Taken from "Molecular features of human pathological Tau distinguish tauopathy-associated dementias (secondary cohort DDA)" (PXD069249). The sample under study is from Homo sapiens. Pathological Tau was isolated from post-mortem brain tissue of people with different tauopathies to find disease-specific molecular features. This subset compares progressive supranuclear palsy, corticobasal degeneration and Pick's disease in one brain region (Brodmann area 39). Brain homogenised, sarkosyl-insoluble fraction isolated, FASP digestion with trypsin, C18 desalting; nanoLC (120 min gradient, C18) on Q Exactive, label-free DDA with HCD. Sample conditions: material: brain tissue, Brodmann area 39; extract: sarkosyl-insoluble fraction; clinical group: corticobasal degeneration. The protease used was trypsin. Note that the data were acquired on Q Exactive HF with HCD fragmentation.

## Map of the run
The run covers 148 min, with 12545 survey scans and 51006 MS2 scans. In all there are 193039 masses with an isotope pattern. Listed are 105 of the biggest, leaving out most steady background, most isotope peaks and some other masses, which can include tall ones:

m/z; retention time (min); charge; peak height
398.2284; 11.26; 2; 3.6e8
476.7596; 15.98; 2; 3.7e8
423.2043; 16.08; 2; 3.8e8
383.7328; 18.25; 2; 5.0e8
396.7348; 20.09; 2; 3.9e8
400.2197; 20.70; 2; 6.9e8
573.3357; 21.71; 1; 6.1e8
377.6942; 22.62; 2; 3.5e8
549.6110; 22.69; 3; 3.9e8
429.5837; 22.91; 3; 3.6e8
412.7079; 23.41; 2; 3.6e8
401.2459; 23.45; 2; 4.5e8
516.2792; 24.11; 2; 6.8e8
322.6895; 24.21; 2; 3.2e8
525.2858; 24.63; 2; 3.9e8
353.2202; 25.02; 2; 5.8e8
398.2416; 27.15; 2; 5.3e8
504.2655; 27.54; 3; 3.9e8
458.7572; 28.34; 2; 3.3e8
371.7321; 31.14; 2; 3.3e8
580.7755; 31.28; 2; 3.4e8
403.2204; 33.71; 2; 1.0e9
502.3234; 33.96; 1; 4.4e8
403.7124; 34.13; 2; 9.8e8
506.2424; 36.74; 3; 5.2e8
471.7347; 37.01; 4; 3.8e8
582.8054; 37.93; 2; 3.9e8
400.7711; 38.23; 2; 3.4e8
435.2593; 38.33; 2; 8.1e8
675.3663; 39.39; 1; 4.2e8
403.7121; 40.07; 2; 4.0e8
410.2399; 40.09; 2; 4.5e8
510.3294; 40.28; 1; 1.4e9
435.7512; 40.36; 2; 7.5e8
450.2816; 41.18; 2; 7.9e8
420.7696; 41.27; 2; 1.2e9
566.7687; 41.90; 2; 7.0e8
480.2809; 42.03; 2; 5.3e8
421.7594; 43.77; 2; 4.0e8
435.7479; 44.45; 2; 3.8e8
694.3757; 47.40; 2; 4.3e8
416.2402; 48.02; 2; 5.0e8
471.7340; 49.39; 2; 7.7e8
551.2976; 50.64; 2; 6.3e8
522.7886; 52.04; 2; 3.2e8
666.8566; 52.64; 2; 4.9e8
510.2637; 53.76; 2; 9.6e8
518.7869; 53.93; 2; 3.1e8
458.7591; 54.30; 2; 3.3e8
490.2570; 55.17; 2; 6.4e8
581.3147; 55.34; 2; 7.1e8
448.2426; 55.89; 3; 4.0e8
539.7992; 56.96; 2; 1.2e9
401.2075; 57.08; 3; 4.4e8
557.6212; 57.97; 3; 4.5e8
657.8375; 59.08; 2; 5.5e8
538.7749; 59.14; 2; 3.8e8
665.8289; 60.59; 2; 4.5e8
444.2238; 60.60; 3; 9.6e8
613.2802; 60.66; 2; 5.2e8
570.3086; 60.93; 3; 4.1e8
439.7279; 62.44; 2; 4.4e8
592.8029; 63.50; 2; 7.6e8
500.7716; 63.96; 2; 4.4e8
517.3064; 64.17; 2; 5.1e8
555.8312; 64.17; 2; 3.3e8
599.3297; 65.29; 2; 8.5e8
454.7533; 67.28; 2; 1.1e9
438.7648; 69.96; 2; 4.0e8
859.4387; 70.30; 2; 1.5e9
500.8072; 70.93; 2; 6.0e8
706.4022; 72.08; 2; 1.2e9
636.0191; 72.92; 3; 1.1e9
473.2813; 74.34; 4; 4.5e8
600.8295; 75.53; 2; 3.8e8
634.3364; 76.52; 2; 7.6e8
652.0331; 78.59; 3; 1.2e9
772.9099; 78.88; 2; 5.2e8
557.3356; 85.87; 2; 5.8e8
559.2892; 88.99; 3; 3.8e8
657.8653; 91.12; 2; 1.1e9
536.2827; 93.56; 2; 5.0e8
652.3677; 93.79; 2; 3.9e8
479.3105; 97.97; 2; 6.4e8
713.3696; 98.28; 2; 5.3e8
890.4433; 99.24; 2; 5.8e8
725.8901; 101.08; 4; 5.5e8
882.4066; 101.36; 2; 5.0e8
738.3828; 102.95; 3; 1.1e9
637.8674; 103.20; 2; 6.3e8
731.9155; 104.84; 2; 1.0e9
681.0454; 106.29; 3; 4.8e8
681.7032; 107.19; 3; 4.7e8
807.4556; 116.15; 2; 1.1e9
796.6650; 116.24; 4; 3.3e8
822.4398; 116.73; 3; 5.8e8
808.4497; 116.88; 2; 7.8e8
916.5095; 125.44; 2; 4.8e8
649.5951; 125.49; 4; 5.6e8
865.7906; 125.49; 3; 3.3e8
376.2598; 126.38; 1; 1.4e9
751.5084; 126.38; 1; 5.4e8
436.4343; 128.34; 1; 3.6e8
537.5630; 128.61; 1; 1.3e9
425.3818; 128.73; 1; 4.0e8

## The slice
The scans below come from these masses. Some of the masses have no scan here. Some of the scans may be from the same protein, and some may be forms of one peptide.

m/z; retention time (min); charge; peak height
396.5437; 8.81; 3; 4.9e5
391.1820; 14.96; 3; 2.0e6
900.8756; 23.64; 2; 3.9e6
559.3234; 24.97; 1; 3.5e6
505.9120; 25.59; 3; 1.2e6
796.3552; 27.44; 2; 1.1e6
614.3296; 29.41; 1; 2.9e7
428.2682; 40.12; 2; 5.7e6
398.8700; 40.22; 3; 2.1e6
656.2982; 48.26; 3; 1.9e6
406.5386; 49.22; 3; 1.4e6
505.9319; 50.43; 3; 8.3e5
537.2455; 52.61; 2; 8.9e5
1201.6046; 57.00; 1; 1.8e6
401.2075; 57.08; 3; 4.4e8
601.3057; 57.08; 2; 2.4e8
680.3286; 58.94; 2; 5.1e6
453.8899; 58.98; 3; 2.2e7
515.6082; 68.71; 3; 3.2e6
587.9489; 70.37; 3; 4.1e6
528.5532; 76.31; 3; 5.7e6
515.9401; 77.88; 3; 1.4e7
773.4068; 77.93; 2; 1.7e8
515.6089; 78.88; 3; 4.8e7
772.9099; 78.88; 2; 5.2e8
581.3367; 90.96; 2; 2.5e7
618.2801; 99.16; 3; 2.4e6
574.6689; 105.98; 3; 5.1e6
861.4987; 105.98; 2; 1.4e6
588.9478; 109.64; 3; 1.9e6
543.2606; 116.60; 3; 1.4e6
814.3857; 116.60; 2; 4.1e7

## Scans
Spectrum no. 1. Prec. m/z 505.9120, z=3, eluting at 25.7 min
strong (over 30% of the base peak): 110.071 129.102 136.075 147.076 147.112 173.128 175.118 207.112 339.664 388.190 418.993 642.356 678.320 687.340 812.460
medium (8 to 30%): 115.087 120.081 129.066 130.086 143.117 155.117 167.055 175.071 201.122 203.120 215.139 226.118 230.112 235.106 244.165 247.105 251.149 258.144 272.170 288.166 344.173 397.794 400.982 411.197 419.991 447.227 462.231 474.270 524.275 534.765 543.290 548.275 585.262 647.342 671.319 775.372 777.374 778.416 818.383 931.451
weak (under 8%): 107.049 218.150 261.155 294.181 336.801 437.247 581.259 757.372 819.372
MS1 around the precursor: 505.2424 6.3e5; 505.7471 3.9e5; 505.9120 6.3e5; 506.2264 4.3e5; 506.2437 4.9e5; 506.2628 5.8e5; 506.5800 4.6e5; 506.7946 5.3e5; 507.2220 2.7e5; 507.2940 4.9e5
Proposed sequence: SSSSVHLMPQSNNK (confidence 0.99)
Fragment matches:
imm. H: 110.071
y1-18: 129.102
y1-17: 130.086
a2: 147.076
y1: 147.112
b2: 175.071
y2: 261.155
y6^2+: 344.173
internal SSVH: 411.197
internal SVHL: 437.247
y4: 462.231
y9^2+: 534.765
b6: 585.262
y6: 687.340
y7: 818.383
Looks chimeric with: TVGIVGNQPK [z=2] - b2 201.122, y2 244.165, b3 258.144, y5 543.290, y6 642.356, y8 812.460

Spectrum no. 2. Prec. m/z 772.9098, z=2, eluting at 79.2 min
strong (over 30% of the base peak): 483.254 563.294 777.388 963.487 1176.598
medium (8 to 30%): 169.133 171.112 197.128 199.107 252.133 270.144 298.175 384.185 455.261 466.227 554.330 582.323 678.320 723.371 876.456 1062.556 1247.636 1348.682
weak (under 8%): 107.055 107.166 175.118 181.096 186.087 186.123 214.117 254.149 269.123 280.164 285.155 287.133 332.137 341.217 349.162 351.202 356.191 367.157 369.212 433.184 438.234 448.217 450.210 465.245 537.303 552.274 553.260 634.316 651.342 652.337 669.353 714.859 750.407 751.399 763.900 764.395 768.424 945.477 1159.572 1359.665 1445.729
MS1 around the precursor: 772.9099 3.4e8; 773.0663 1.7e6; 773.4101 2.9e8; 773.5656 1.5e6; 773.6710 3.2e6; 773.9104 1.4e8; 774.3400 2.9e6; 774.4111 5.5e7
Proposed sequence: VPTANVSVVDLTC[+71.0371]R (confidence 0.99)
Fragment matches:
a2: 169.133
internal PT-28: 171.112
y1: 175.118
internal PT-18: 181.096
internal AN: 186.087
internal NV-28: 186.123
b2: 197.128
internal PT: 199.107
internal NV: 214.117
internal PTA-18: 252.133
internal TAN-18: 269.123
internal PTA: 270.144
b3-18: 280.164
internal ANV: 285.155
internal TAN: 287.133
b3: 298.175
y2-17: 332.137
a4: 341.217
y2: 349.162
b4-18: 351.202
b4: 369.212
internal PTAN: 384.185
y3-17: 433.184
y3: 450.210
a5: 455.261
b5-18: 465.245
b5-17: 466.227
b5: 483.254
a6: 554.330
y4: 563.294
b6: 582.323
b7-18: 651.342
b7: 669.353
y5: 678.320
y13-17^2+: 714.859
y13^2+: 723.371
b8-18: 750.407
b8-17: 751.399
prec-18^2+: 763.900
prec-17^2+: 764.395
b8: 768.424
y6: 777.388
y7: 876.456
y8-18: 945.477
y8: 963.487
y9: 1062.556
y10-17: 1159.572
y10: 1176.598
y11: 1247.636
y12: 1348.682
y13: 1445.729

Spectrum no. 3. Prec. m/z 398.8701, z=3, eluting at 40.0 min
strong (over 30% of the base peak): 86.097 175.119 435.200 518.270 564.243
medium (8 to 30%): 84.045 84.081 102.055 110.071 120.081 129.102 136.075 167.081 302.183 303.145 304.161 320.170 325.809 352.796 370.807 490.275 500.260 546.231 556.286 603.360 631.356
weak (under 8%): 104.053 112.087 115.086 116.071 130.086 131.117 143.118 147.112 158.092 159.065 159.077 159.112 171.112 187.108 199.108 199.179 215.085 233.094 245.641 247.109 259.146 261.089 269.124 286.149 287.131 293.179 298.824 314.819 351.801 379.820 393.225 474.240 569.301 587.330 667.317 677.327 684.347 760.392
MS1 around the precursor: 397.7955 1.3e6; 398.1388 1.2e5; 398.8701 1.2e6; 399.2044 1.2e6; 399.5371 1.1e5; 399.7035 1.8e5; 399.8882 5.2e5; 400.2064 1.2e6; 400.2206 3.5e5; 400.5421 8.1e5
Proposed sequence: YRPTIEMER (confidence 0.99)
Fragment matches:
imm. E-18: 84.045
imm. L/I: 86.097
imm. E: 102.055
imm. M: 104.053
imm. R-17: 112.087
imm. Y: 136.075
y1-17: 158.092
internal PT-28: 171.112
y1: 175.119
internal PT: 199.108
internal EM-28: 233.094
internal EM: 261.089
y2-18: 286.149
y2-17: 287.131
b2-17: 303.145
y2: 304.161
b2: 320.170
y3: 435.200
a4: 490.275
b4-18: 500.260
b4: 518.270
y4-18: 546.231
y4: 564.243
a5: 603.360
b5: 631.356
y5: 677.327
b6: 760.392

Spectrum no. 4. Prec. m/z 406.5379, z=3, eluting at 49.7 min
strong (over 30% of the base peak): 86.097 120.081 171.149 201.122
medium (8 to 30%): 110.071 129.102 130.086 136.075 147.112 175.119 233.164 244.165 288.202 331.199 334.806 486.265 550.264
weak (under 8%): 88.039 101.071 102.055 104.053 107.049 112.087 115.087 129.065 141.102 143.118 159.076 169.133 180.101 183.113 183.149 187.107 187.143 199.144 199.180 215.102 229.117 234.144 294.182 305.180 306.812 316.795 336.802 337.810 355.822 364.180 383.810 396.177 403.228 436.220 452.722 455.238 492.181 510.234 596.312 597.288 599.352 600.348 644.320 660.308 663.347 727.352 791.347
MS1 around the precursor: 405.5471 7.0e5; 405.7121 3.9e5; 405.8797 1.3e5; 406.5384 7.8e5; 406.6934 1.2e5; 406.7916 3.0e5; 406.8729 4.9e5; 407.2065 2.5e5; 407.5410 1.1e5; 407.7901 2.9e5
Proposed sequence: VVDLM[+15.9949]AHMASK (confidence 0.90); else VVDLMAHM[+15.9949]ASK (confidence 0.10)
The doubt is over which residue is modified.
Fragment matches (top candidate):
imm. L/I: 86.097
imm. D: 88.039
imm. M: 104.053
imm. H: 110.071
y1-18: 129.102
y1-17: 130.086
y1: 147.112
a2: 171.149
b2: 199.144
y2: 234.144
y3: 305.180
y7-64^2+: 364.180
y7^2+: 396.177
y4: 436.220
y8^2+: 452.722
y9^2+: 510.234
y6: 644.320
y7-64: 727.352
y7: 791.347

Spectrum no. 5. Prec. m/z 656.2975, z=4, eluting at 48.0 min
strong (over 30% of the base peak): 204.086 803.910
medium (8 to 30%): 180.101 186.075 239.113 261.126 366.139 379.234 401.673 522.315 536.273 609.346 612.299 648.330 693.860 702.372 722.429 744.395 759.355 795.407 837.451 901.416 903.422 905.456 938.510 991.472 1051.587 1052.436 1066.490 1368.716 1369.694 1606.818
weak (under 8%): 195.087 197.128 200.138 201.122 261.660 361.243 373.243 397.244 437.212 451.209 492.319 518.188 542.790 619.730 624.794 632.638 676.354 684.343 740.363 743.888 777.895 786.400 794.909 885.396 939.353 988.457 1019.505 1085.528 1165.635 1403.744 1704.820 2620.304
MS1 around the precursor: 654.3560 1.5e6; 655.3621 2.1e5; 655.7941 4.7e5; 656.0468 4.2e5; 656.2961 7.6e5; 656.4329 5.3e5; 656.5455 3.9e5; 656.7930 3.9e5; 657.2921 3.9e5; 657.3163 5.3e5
Proposed sequence: THN[+1216.4229]LTDLSPHLR via the M+2 peak (confidence 0.90)
Fragment matches:
HexNAc-H2O: 186.075
internal LS: 201.122
HexNAc: 204.086
b2: 239.113
y4^2+: 261.660
HexHexNAc: 366.139
y4: 522.315
Y1^3+: 536.273
y5: 609.346
Y0^2+: 702.372
y6: 722.429
b7: 795.407
Y1^2+: 803.910
y7: 837.451
Y2^2+: 905.456
y8: 938.510
y9: 1051.587
y10: 1165.635
Y0: 1403.744
Y1: 1606.818

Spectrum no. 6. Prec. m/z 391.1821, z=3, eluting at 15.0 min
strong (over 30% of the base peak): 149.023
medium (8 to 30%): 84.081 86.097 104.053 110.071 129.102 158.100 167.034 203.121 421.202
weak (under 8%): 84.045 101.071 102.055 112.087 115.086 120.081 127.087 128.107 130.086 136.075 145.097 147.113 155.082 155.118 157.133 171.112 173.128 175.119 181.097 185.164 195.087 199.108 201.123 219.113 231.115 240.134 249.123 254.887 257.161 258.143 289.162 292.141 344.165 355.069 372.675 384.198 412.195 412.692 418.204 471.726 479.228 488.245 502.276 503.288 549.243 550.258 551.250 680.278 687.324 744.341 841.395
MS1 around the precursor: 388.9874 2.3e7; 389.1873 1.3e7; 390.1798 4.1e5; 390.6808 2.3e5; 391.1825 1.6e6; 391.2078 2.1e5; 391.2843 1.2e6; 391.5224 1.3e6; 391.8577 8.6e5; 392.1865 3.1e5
Proposed sequence: TAPSAGMQPQPS (confidence 0.30); else TRFC[+71.0371]EAMDK (confidence 0.05)
The fragments do not clearly separate these candidates.
Fragment matches (top candidate):
imm. Q-17: 84.045
imm. Q: 101.071
imm. M: 104.053
a2: 145.097
b2-18: 155.082
y6: 687.324
b8: 744.341
b9: 841.395

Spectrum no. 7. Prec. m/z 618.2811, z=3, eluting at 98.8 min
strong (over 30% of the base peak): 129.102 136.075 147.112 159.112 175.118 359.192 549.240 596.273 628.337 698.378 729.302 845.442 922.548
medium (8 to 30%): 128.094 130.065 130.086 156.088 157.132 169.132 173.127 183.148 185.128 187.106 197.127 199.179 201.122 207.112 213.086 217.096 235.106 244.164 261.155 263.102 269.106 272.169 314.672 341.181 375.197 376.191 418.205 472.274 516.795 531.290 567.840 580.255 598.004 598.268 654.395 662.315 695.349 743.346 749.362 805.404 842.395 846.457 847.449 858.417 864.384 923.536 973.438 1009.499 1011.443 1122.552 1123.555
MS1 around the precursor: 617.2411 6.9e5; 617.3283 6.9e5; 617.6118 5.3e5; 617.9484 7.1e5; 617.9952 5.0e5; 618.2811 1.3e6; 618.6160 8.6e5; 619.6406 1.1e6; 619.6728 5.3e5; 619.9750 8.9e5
Proposed sequence: MHESLMLFDSIC[+71.0371]NNK (confidence 0.90)
Fragment matches:
y1-18: 129.102
y1-17: 130.086
y1: 147.112
y2: 261.155
b2: 269.106
y3: 375.197
y4: 549.240
b5-18: 580.255
b10^2+: 596.273
b5: 598.268
b6: 729.302
y6: 749.362
b7: 842.395
y7: 864.384
y8: 1011.443

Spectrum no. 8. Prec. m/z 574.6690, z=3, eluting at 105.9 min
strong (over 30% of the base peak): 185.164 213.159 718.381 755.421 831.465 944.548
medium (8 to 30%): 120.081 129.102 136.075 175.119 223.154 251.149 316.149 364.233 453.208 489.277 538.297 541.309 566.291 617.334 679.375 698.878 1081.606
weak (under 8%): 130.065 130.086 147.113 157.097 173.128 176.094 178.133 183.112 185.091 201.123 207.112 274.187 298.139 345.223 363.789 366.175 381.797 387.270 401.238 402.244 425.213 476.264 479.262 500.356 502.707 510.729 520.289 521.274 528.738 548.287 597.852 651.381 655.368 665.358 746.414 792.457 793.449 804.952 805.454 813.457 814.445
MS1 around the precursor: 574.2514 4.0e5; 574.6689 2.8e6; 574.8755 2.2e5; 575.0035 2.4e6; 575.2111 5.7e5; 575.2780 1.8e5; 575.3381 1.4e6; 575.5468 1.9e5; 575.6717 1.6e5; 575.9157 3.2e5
Proposed sequence: LVLSDLHLLTQSQVR (confidence 0.99)
Fragment matches:
internal LS-28: 173.128
y1: 175.119
internal LS-18: 183.112
a2: 185.164
internal LS: 201.123
b2: 213.159
internal LH-28: 223.154
internal LH: 251.149
y2: 274.187
internal LSD-18: 298.139
internal LSD: 316.149
internal LHL: 364.233
internal DLH: 366.175
y3: 402.244
internal SDLH: 453.208
internal DLHL: 479.262
y4: 489.277
y9^2+: 541.309
y10^2+: 597.852
y5: 617.334
y11^2+: 655.368
y12^2+: 698.878
y6: 718.381
y13-18^2+: 746.414
y13^2+: 755.421
y14^2+: 804.952
y14^2+ isotope: 805.454
y7-18: 813.457
y7-17: 814.445
y7: 831.465
y8: 944.548
y9: 1081.606

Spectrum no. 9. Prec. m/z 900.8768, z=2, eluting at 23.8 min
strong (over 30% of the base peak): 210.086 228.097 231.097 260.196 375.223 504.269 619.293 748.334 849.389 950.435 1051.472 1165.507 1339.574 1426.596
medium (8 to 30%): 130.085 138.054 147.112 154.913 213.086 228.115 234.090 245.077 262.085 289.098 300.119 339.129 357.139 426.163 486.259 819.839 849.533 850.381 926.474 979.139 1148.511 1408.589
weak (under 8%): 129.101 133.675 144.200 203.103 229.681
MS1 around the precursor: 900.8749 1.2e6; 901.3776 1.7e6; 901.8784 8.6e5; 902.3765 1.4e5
Proposed sequence: GSTESC[+71.0371]NTTTEDEDLK (confidence 0.99)
Fragment matches:
y1-18: 129.101
y1-17: 130.085
y1: 147.112
internal TT: 203.103
internal TE-18: 213.086
b3-18: 228.097
internal TE: 231.097
internal SC[+71.0371]-28: 234.090
internal ED: 245.077
y2: 260.196
internal SC[+71.0371]: 262.085
internal C[+71.0371]N: 289.098
b4-18: 357.139
y3: 375.223
y4-18: 486.259
y4: 504.269
y5: 619.293
y6: 748.334
y14-18^2+: 819.839
y7: 849.389
y8: 950.435
y9: 1051.472
y10-17: 1148.511
y10: 1165.507
y11: 1339.574
y12-18: 1408.589
y12: 1426.596

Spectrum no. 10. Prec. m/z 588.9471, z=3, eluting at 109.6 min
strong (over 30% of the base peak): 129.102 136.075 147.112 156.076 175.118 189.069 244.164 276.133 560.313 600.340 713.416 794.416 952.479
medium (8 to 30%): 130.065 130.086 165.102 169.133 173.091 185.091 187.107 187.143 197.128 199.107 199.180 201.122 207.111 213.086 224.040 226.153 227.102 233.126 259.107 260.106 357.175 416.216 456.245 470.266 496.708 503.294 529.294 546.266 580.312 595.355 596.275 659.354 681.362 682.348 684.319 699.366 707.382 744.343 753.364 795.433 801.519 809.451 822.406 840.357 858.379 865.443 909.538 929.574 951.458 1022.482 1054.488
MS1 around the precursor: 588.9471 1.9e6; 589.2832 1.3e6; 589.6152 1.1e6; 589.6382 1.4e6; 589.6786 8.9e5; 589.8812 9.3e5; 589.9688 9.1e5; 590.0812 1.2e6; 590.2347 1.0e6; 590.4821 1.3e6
Proposed sequence: MGAPESGLAEYLFDKH (confidence 0.99)
Fragment matches:
imm. Y: 136.075
y1: 156.076
b2: 189.069
b3: 260.106
y4: 546.266
y5: 659.354
y13^2+: 753.364
y6: 822.406
y7: 951.458
y8: 1022.482

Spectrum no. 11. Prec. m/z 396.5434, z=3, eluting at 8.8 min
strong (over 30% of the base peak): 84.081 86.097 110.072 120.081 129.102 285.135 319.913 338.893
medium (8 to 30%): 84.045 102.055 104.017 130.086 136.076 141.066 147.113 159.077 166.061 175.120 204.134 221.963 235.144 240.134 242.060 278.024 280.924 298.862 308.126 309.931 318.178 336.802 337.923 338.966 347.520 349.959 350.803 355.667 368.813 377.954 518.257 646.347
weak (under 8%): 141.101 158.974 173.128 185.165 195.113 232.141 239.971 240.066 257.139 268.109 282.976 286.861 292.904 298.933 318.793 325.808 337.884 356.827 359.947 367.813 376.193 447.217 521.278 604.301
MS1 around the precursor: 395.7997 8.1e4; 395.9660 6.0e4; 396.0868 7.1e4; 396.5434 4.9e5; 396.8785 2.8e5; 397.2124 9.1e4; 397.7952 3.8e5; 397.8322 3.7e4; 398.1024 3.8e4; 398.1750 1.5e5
Proposed sequence: FHGTVKAENGK (confidence 0.99)
Fragment matches:
imm. E-18: 84.045
imm. K-17: 84.081
imm. E: 102.055
imm. H: 110.072
imm. F: 120.081
y1-18: 129.102
y1-17: 130.086
y1: 147.113
y2: 204.134
a2: 257.139
b2: 285.135
y3: 318.178
y10^3+: 347.520
y4: 447.217
y5: 518.257
y6: 646.347

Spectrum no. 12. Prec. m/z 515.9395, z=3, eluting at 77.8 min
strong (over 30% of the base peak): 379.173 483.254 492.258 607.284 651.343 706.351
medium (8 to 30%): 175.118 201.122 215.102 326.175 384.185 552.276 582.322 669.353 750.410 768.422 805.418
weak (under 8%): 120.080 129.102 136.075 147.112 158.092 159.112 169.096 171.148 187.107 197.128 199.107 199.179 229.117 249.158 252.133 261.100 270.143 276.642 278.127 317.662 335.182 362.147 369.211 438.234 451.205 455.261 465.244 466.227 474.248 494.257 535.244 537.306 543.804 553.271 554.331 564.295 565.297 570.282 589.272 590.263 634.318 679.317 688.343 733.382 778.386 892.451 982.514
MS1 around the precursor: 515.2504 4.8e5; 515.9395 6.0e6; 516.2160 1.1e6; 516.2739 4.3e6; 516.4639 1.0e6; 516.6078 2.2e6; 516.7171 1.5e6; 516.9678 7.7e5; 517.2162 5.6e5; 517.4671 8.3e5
Compared with scan 2, this peptide measures about 0.99 Da heavier. Recurring here: that scan's b2, b4, b5, b6, b7 and b8.
Proposed sequence: VPTANVSVVDLTC[+71.0371]R[+0.9840] (confidence 0.90)
Fragment matches:
y1-18: 158.092
b2: 197.128
internal PTA-18: 252.133
internal PTA: 270.143
b4: 369.211
internal PTAN: 384.185
a5: 455.261
b5-18: 465.244
b5-17: 466.227
b5: 483.254
a6: 554.331
b6-17: 565.297
internal PTANVS: 570.282
b6: 582.322
b7-18: 651.343
b7: 669.353
b8-18: 750.410
b8: 768.422
b10: 982.514

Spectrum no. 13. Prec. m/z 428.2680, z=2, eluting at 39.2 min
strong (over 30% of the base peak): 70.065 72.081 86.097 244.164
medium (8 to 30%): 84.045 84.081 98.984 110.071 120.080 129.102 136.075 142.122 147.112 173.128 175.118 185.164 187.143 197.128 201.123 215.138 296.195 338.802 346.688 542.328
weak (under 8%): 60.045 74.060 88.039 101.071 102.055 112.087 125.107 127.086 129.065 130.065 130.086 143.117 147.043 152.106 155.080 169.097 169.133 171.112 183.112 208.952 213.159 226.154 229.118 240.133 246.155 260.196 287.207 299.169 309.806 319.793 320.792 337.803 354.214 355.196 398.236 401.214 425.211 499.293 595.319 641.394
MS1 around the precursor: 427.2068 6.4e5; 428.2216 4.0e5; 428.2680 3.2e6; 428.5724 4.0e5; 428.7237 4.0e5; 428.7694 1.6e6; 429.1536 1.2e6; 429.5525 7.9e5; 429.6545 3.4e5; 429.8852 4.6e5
Proposed sequence: QGLTVLPK (confidence 0.25)
Fragment matches:
imm. P: 70.065
imm. V: 72.081
imm. T: 74.060
imm. Q-17: 84.045
imm. K-17: 84.081
imm. L/I: 86.097
a1: 101.071
y1-18: 129.102
y1-17: 130.086
internal GL-28: 143.117
y1: 147.112
internal GL: 171.112
internal TV-28: 173.128
internal TV-18: 183.112
internal VL-28: 185.164
internal LT-28: 187.143
internal LT-18: 197.128
internal TV: 201.123
internal VL: 213.159
internal LT: 215.138
y2-18: 226.154
y2: 244.164
b3: 299.169
b5: 499.293

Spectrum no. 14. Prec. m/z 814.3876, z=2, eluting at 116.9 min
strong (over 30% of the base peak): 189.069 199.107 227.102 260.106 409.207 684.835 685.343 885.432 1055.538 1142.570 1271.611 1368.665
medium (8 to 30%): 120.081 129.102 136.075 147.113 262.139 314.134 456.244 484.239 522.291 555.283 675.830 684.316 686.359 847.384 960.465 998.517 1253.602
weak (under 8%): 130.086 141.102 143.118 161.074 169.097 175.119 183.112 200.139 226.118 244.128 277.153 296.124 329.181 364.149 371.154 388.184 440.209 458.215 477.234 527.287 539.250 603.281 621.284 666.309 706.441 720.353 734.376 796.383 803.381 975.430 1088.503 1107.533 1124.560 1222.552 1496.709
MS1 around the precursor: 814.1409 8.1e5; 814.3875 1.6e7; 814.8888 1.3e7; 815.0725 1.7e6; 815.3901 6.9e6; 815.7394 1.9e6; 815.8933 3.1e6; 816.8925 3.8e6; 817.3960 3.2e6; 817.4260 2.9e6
Relative to scan 10, this peptide measures about 137.06 Da lighter. Recurring here: that scan's b2 and b3. Moved by the same mass, divided by the ion's charge: scan 10's y4 to 409.207 (y3 here), y5 to 522.291 (y4 here), y8 to 885.432 (y7 here), y13^2+ to 684.835 (y12^2+ here).
Proposed sequence: MGAPESGLAEYLFDK (confidence 0.99)
Fragment matches:
imm. F: 120.081
y1-18: 129.102
y1-17: 130.086
imm. Y: 136.075
internal AP-28: 141.102
y1: 147.113
a2: 161.074
internal AP: 169.097
b2: 189.069
internal PE-28: 199.107
internal GAP: 226.118
internal PE: 227.102
y2-18: 244.128
b3: 260.106
y2: 262.139
internal YL: 277.153
internal PES-18: 296.124
internal PES: 314.134
internal SGLA: 329.181
internal AEY: 364.149
internal PESG: 371.154
y3: 409.207
internal LAEY: 477.234
internal PESGL: 484.239
y4: 522.291
internal YLFD: 539.250
y12-18^2+: 675.830
y12^2+: 684.835
y13^2+: 720.353
y6-18: 796.383
y7: 885.432
y8: 998.517
y9: 1055.538
y10-18: 1124.560
y10: 1142.570
y11-18: 1253.602
y11: 1271.611
y12: 1368.665
y14: 1496.709

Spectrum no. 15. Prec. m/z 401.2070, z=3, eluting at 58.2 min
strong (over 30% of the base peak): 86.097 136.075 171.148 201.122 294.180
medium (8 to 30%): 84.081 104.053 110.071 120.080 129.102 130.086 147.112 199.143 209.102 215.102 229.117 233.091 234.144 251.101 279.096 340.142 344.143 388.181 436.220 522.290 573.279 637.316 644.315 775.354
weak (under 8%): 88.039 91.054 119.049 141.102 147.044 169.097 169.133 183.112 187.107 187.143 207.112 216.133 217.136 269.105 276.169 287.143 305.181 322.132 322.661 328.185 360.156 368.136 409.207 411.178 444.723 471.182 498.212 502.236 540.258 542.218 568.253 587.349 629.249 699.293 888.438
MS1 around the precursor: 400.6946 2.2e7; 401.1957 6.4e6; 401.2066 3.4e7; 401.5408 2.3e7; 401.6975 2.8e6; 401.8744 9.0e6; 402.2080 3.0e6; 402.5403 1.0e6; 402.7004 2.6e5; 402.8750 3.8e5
Relative to scan 4, this peptide measures about 15.99 Da lighter. Recurring here: scan 4's b2, y1, y2, y3, y4 and y6. Moved by the same mass, divided by the ion's charge: that scan's y7 to 775.354, y7^2+ to 388.181, y8^2+ to 444.723, y9^2+ to 502.236.
Proposed sequence: VVDLMAHMASK (confidence 0.99)
Fragment matches:
imm. K-17: 84.081
imm. L/I: 86.097
imm. D: 88.039
imm. M: 104.053
imm. H: 110.071
y1-18: 129.102
y1-17: 130.086
y1: 147.112
a2: 171.148
b2: 199.143
y2-18: 216.133
y2: 234.144
y5^2+: 287.143
y3: 305.181
y6^2+: 322.661
internal VDL: 328.185
internal MAH: 340.142
internal DLM: 360.156
y7^2+: 388.181
internal AHMA: 411.178
y4: 436.220
y8^2+: 444.723
internal MAHM: 471.182
y9^2+: 502.236
y5: 573.279
y6: 644.315
y7: 775.354
y8: 888.438

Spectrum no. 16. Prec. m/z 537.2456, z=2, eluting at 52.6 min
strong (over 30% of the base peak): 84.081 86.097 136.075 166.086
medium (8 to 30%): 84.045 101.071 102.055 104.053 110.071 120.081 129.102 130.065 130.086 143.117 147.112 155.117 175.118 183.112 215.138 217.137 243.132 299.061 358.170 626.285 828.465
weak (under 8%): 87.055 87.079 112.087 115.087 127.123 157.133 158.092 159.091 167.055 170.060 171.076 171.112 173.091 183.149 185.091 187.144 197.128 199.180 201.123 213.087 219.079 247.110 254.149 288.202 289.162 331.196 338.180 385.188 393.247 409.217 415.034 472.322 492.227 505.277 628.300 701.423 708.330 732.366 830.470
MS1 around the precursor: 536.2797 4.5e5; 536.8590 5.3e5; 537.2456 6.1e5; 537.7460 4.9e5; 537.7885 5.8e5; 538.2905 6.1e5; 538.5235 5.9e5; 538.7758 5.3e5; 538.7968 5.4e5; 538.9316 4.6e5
Proposed sequence: not identified

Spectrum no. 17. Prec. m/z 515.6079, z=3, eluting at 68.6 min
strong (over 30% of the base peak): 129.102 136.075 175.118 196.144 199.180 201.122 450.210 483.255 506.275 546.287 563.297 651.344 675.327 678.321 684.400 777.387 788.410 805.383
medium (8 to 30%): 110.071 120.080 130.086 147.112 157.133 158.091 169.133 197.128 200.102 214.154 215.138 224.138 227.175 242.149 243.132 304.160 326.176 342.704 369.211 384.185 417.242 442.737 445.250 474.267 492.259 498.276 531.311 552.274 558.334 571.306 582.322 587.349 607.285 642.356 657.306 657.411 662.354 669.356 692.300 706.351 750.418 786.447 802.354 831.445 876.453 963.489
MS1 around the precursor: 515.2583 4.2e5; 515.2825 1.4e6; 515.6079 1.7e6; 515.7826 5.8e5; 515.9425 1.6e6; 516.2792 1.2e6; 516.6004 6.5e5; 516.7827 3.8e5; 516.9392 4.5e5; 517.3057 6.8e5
Same neutral mass as scan 2, in a different charge state, but 11 min earlier. The peaks in common include scan 2's b7, y1, y3, y4, y5, y6, y7 and y8.
Proposed sequence: VPTANVSVVDLTC[+71.0371]R (confidence 0.99)
Fragment matches:
y1-17: 158.091
a2: 169.133
y1: 175.118
b2: 197.128
b4: 369.211
internal PTAN: 384.185
y3: 450.210
b5: 483.255
y4: 563.297
b6: 582.322
b7-18: 651.344
b7: 669.356
y5: 678.321
b8-18: 750.418
y6: 777.387
y7: 876.453
y8: 963.489

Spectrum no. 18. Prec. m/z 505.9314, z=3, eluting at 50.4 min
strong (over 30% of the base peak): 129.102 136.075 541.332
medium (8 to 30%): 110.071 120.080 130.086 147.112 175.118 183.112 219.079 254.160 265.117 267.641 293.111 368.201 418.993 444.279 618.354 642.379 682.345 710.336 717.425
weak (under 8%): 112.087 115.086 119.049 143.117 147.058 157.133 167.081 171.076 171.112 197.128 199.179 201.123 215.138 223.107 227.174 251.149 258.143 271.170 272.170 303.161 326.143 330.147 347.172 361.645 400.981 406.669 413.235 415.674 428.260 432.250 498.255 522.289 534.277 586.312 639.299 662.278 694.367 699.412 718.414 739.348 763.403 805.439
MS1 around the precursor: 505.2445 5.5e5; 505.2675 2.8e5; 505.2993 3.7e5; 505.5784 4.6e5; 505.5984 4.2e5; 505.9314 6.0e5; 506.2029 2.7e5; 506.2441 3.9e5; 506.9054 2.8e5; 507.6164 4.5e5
Proposed sequence: RPNPC[+71.0371]AYTPPSLK via the M+1 peak (confidence 0.99)
Fragment matches:
imm. R-17: 112.087
y1-18: 129.102
y1-17: 130.086
imm. Y: 136.075
y1: 147.112
b2: 254.160
y5^2+: 271.170
b3: 368.201
y4: 444.279
y5: 541.332
b5: 639.299
y6: 642.379
a6: 682.345
b6: 710.336
y7: 805.439

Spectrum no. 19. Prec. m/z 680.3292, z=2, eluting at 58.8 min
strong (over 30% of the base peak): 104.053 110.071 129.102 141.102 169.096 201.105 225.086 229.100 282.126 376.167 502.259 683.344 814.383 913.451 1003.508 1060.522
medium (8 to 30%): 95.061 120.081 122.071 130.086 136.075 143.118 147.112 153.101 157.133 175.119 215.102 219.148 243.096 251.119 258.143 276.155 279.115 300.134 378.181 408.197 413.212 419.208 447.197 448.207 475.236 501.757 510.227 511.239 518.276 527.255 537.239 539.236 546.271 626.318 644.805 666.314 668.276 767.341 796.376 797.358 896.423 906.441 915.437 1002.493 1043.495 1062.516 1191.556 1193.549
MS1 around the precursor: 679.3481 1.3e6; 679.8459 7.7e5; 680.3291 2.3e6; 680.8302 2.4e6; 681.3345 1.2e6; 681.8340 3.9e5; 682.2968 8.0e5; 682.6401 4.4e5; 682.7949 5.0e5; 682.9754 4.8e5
Proposed sequence: APMFVMGVNHEK (confidence 0.99)
Fragment matches:
imm. M: 104.053
imm. H: 110.071
imm. F: 120.081
y1-18: 129.102
y1-17: 130.086
a2: 141.102
y1: 147.112
b2: 169.096
internal PM-28: 201.105
internal PM: 229.100
internal MF-28: 251.119
y2-18: 258.143
y2: 276.155
internal MF: 279.115
b3-18: 282.126
b3: 300.134
internal PMF: 376.167
internal MFV: 378.181
internal GVNH: 408.197
y3: 413.212
a4: 419.208
b4: 447.197
internal PMFV: 475.236
y4-17: 510.227
a5: 518.276
y4: 527.255
b5: 546.271
y5: 626.318
y11^2+: 644.805
y6-17: 666.314
y6: 683.344
y7-18: 796.376
y7-17: 797.358
y7: 814.383
y8-17: 896.423
y8: 913.451
y9-17: 1043.495
y9: 1060.522
y10: 1191.556

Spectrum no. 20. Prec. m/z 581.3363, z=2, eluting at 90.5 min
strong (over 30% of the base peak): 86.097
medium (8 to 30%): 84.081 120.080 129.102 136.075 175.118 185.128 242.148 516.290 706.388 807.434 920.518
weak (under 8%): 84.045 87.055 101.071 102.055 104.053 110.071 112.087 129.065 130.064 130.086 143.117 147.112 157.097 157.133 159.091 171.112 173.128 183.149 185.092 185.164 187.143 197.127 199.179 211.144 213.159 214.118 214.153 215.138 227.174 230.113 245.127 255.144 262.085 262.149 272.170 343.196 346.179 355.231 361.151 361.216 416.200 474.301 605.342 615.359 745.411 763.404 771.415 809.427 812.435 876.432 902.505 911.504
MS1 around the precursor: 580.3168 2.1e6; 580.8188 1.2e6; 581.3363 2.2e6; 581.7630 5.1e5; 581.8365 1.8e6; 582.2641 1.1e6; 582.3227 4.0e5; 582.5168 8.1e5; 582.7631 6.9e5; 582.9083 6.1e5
Proposed sequence: GAILTTMLVSR (confidence 0.99)
Fragment matches:
imm. L/I: 86.097
a2: 101.071
imm. M: 104.053
imm. R-17: 112.087
b2: 129.065
internal AI-28: 157.133
y1: 175.118
internal AI: 185.128
internal LV-28: 185.164
internal LT-28: 187.143
internal LT-18: 197.127
internal IL-28: 199.179
internal LV: 213.159
a3: 214.153
internal LT: 215.138
internal IL: 227.174
b3: 242.148
y2: 262.149
internal TML: 346.179
b4: 355.231
y3: 361.216
y4: 474.301
y5: 605.342
y6: 706.388
y7: 807.434
y8-18: 902.505
y8: 920.518

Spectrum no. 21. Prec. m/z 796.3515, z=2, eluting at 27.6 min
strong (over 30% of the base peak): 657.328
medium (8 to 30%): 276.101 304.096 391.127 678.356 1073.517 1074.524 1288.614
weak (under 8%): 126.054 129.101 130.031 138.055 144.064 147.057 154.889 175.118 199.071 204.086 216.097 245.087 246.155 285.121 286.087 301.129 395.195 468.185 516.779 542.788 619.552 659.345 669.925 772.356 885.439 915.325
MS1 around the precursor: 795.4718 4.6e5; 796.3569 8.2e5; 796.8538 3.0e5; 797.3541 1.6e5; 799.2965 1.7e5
Proposed sequence: C[+71.0371]ESQSTLDPGAGEAR (confidence 0.99)
Fragment matches:
a1: 147.057
y1: 175.118
internal SQ: 216.097
y2: 246.155
a2: 276.101
b2-18: 286.087
b2: 304.096
b3: 391.127
y7: 657.328
y8: 772.356
y9: 885.439
y11: 1073.517
y11 isotope: 1074.524
y13: 1288.614

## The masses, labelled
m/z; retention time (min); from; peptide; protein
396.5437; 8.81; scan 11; FHGTVKAENGK; GAPDH
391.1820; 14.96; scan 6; TAPSAGMQPQPS (only a guess); CAMK2G, if the peptide is right
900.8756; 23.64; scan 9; GSTESC[+71.0371]NTTTEDEDLK; CAMK2G
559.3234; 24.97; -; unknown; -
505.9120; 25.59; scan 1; SSSSVHLMPQSNNK; CAMK2G
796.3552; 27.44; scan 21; C[+71.0371]ESQSTLDPGAGEAR; NPTX1
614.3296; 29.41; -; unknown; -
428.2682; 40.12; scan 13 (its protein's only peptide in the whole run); QGLTVLPK (only a guess); NUP153, if the peptide is right (rests on one peptide)
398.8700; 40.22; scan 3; YRPTIEMER; OPALIN
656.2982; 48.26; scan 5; THN[+1216.4229]LTDLSPHLR via the M+2 peak; L1CAM
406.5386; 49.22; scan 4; VVDLM[+15.9949]AHMASK (site uncertain); GAPDH
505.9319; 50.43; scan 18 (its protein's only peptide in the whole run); RPNPC[+71.0371]AYTPPSLK via the M+1 peak; PPP1R1B (rests on one peptide)
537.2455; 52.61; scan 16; unknown; -
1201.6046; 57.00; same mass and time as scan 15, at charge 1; VVDLMAHMASK; GAPDH
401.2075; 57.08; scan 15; VVDLMAHMASK; GAPDH
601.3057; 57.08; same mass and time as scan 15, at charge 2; VVDLMAHMASK; GAPDH
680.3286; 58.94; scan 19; APMFVMGVNHEK; GAPDH
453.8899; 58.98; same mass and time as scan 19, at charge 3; APMFVMGVNHEK; GAPDH
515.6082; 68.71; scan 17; VPTANVSVVDLTC[+71.0371]R; GAPDH
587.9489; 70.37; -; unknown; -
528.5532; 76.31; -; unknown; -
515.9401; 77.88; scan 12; VPTANVSVVDLTC[+71.0371]R[+0.9840]; GAPDH
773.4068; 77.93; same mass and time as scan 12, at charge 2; VPTANVSVVDLTC[+71.0371]R[+0.9840]; GAPDH
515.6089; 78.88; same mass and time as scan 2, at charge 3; VPTANVSVVDLTC[+71.0371]R; GAPDH
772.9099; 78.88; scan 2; VPTANVSVVDLTC[+71.0371]R; GAPDH
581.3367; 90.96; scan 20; GAILTTMLVSR; CAMK2G
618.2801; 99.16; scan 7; MHESLMLFDSIC[+71.0371]NNK; GNAO1
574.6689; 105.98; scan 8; LVLSDLHLLTQSQVR; L1CAM
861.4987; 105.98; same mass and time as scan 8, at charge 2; LVLSDLHLLTQSQVR; L1CAM
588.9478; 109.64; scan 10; MGAPESGLAEYLFDKH; FTH1
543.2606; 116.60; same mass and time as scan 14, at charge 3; MGAPESGLAEYLFDK; FTH1
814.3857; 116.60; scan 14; MGAPESGLAEYLFDK; FTH1

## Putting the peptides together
- Scans 1, 9 and 20: 3 peptides of Calcium/calmodulin-dependent protein kinase type II subunit gamma (CAMK2G, Q13555). These scans cover residues 302-312, 334-347 and 380-395 of its 558 residues. Scan 6 may belong here too.
- Scans 2, 4, 11, 12, 15, 17 and 19: 4 peptides of Glyceraldehyde-3-phosphate dehydrogenase (GAPDH, P04406). These scans cover residues 56-66, 128-139, 235-248 and 324-334 of its 335 residues.
- Scans 5 and 8: 2 peptides of Neural cell adhesion molecule L1 (L1CAM, P32004). These scans cover residues 618-632 and 977-988 of its 1257 residues.
- Scans 10 and 14: 2 peptides of Ferritin heavy chain (FTH1, P02794). These scans cover residues 159-174 of its 183 residues.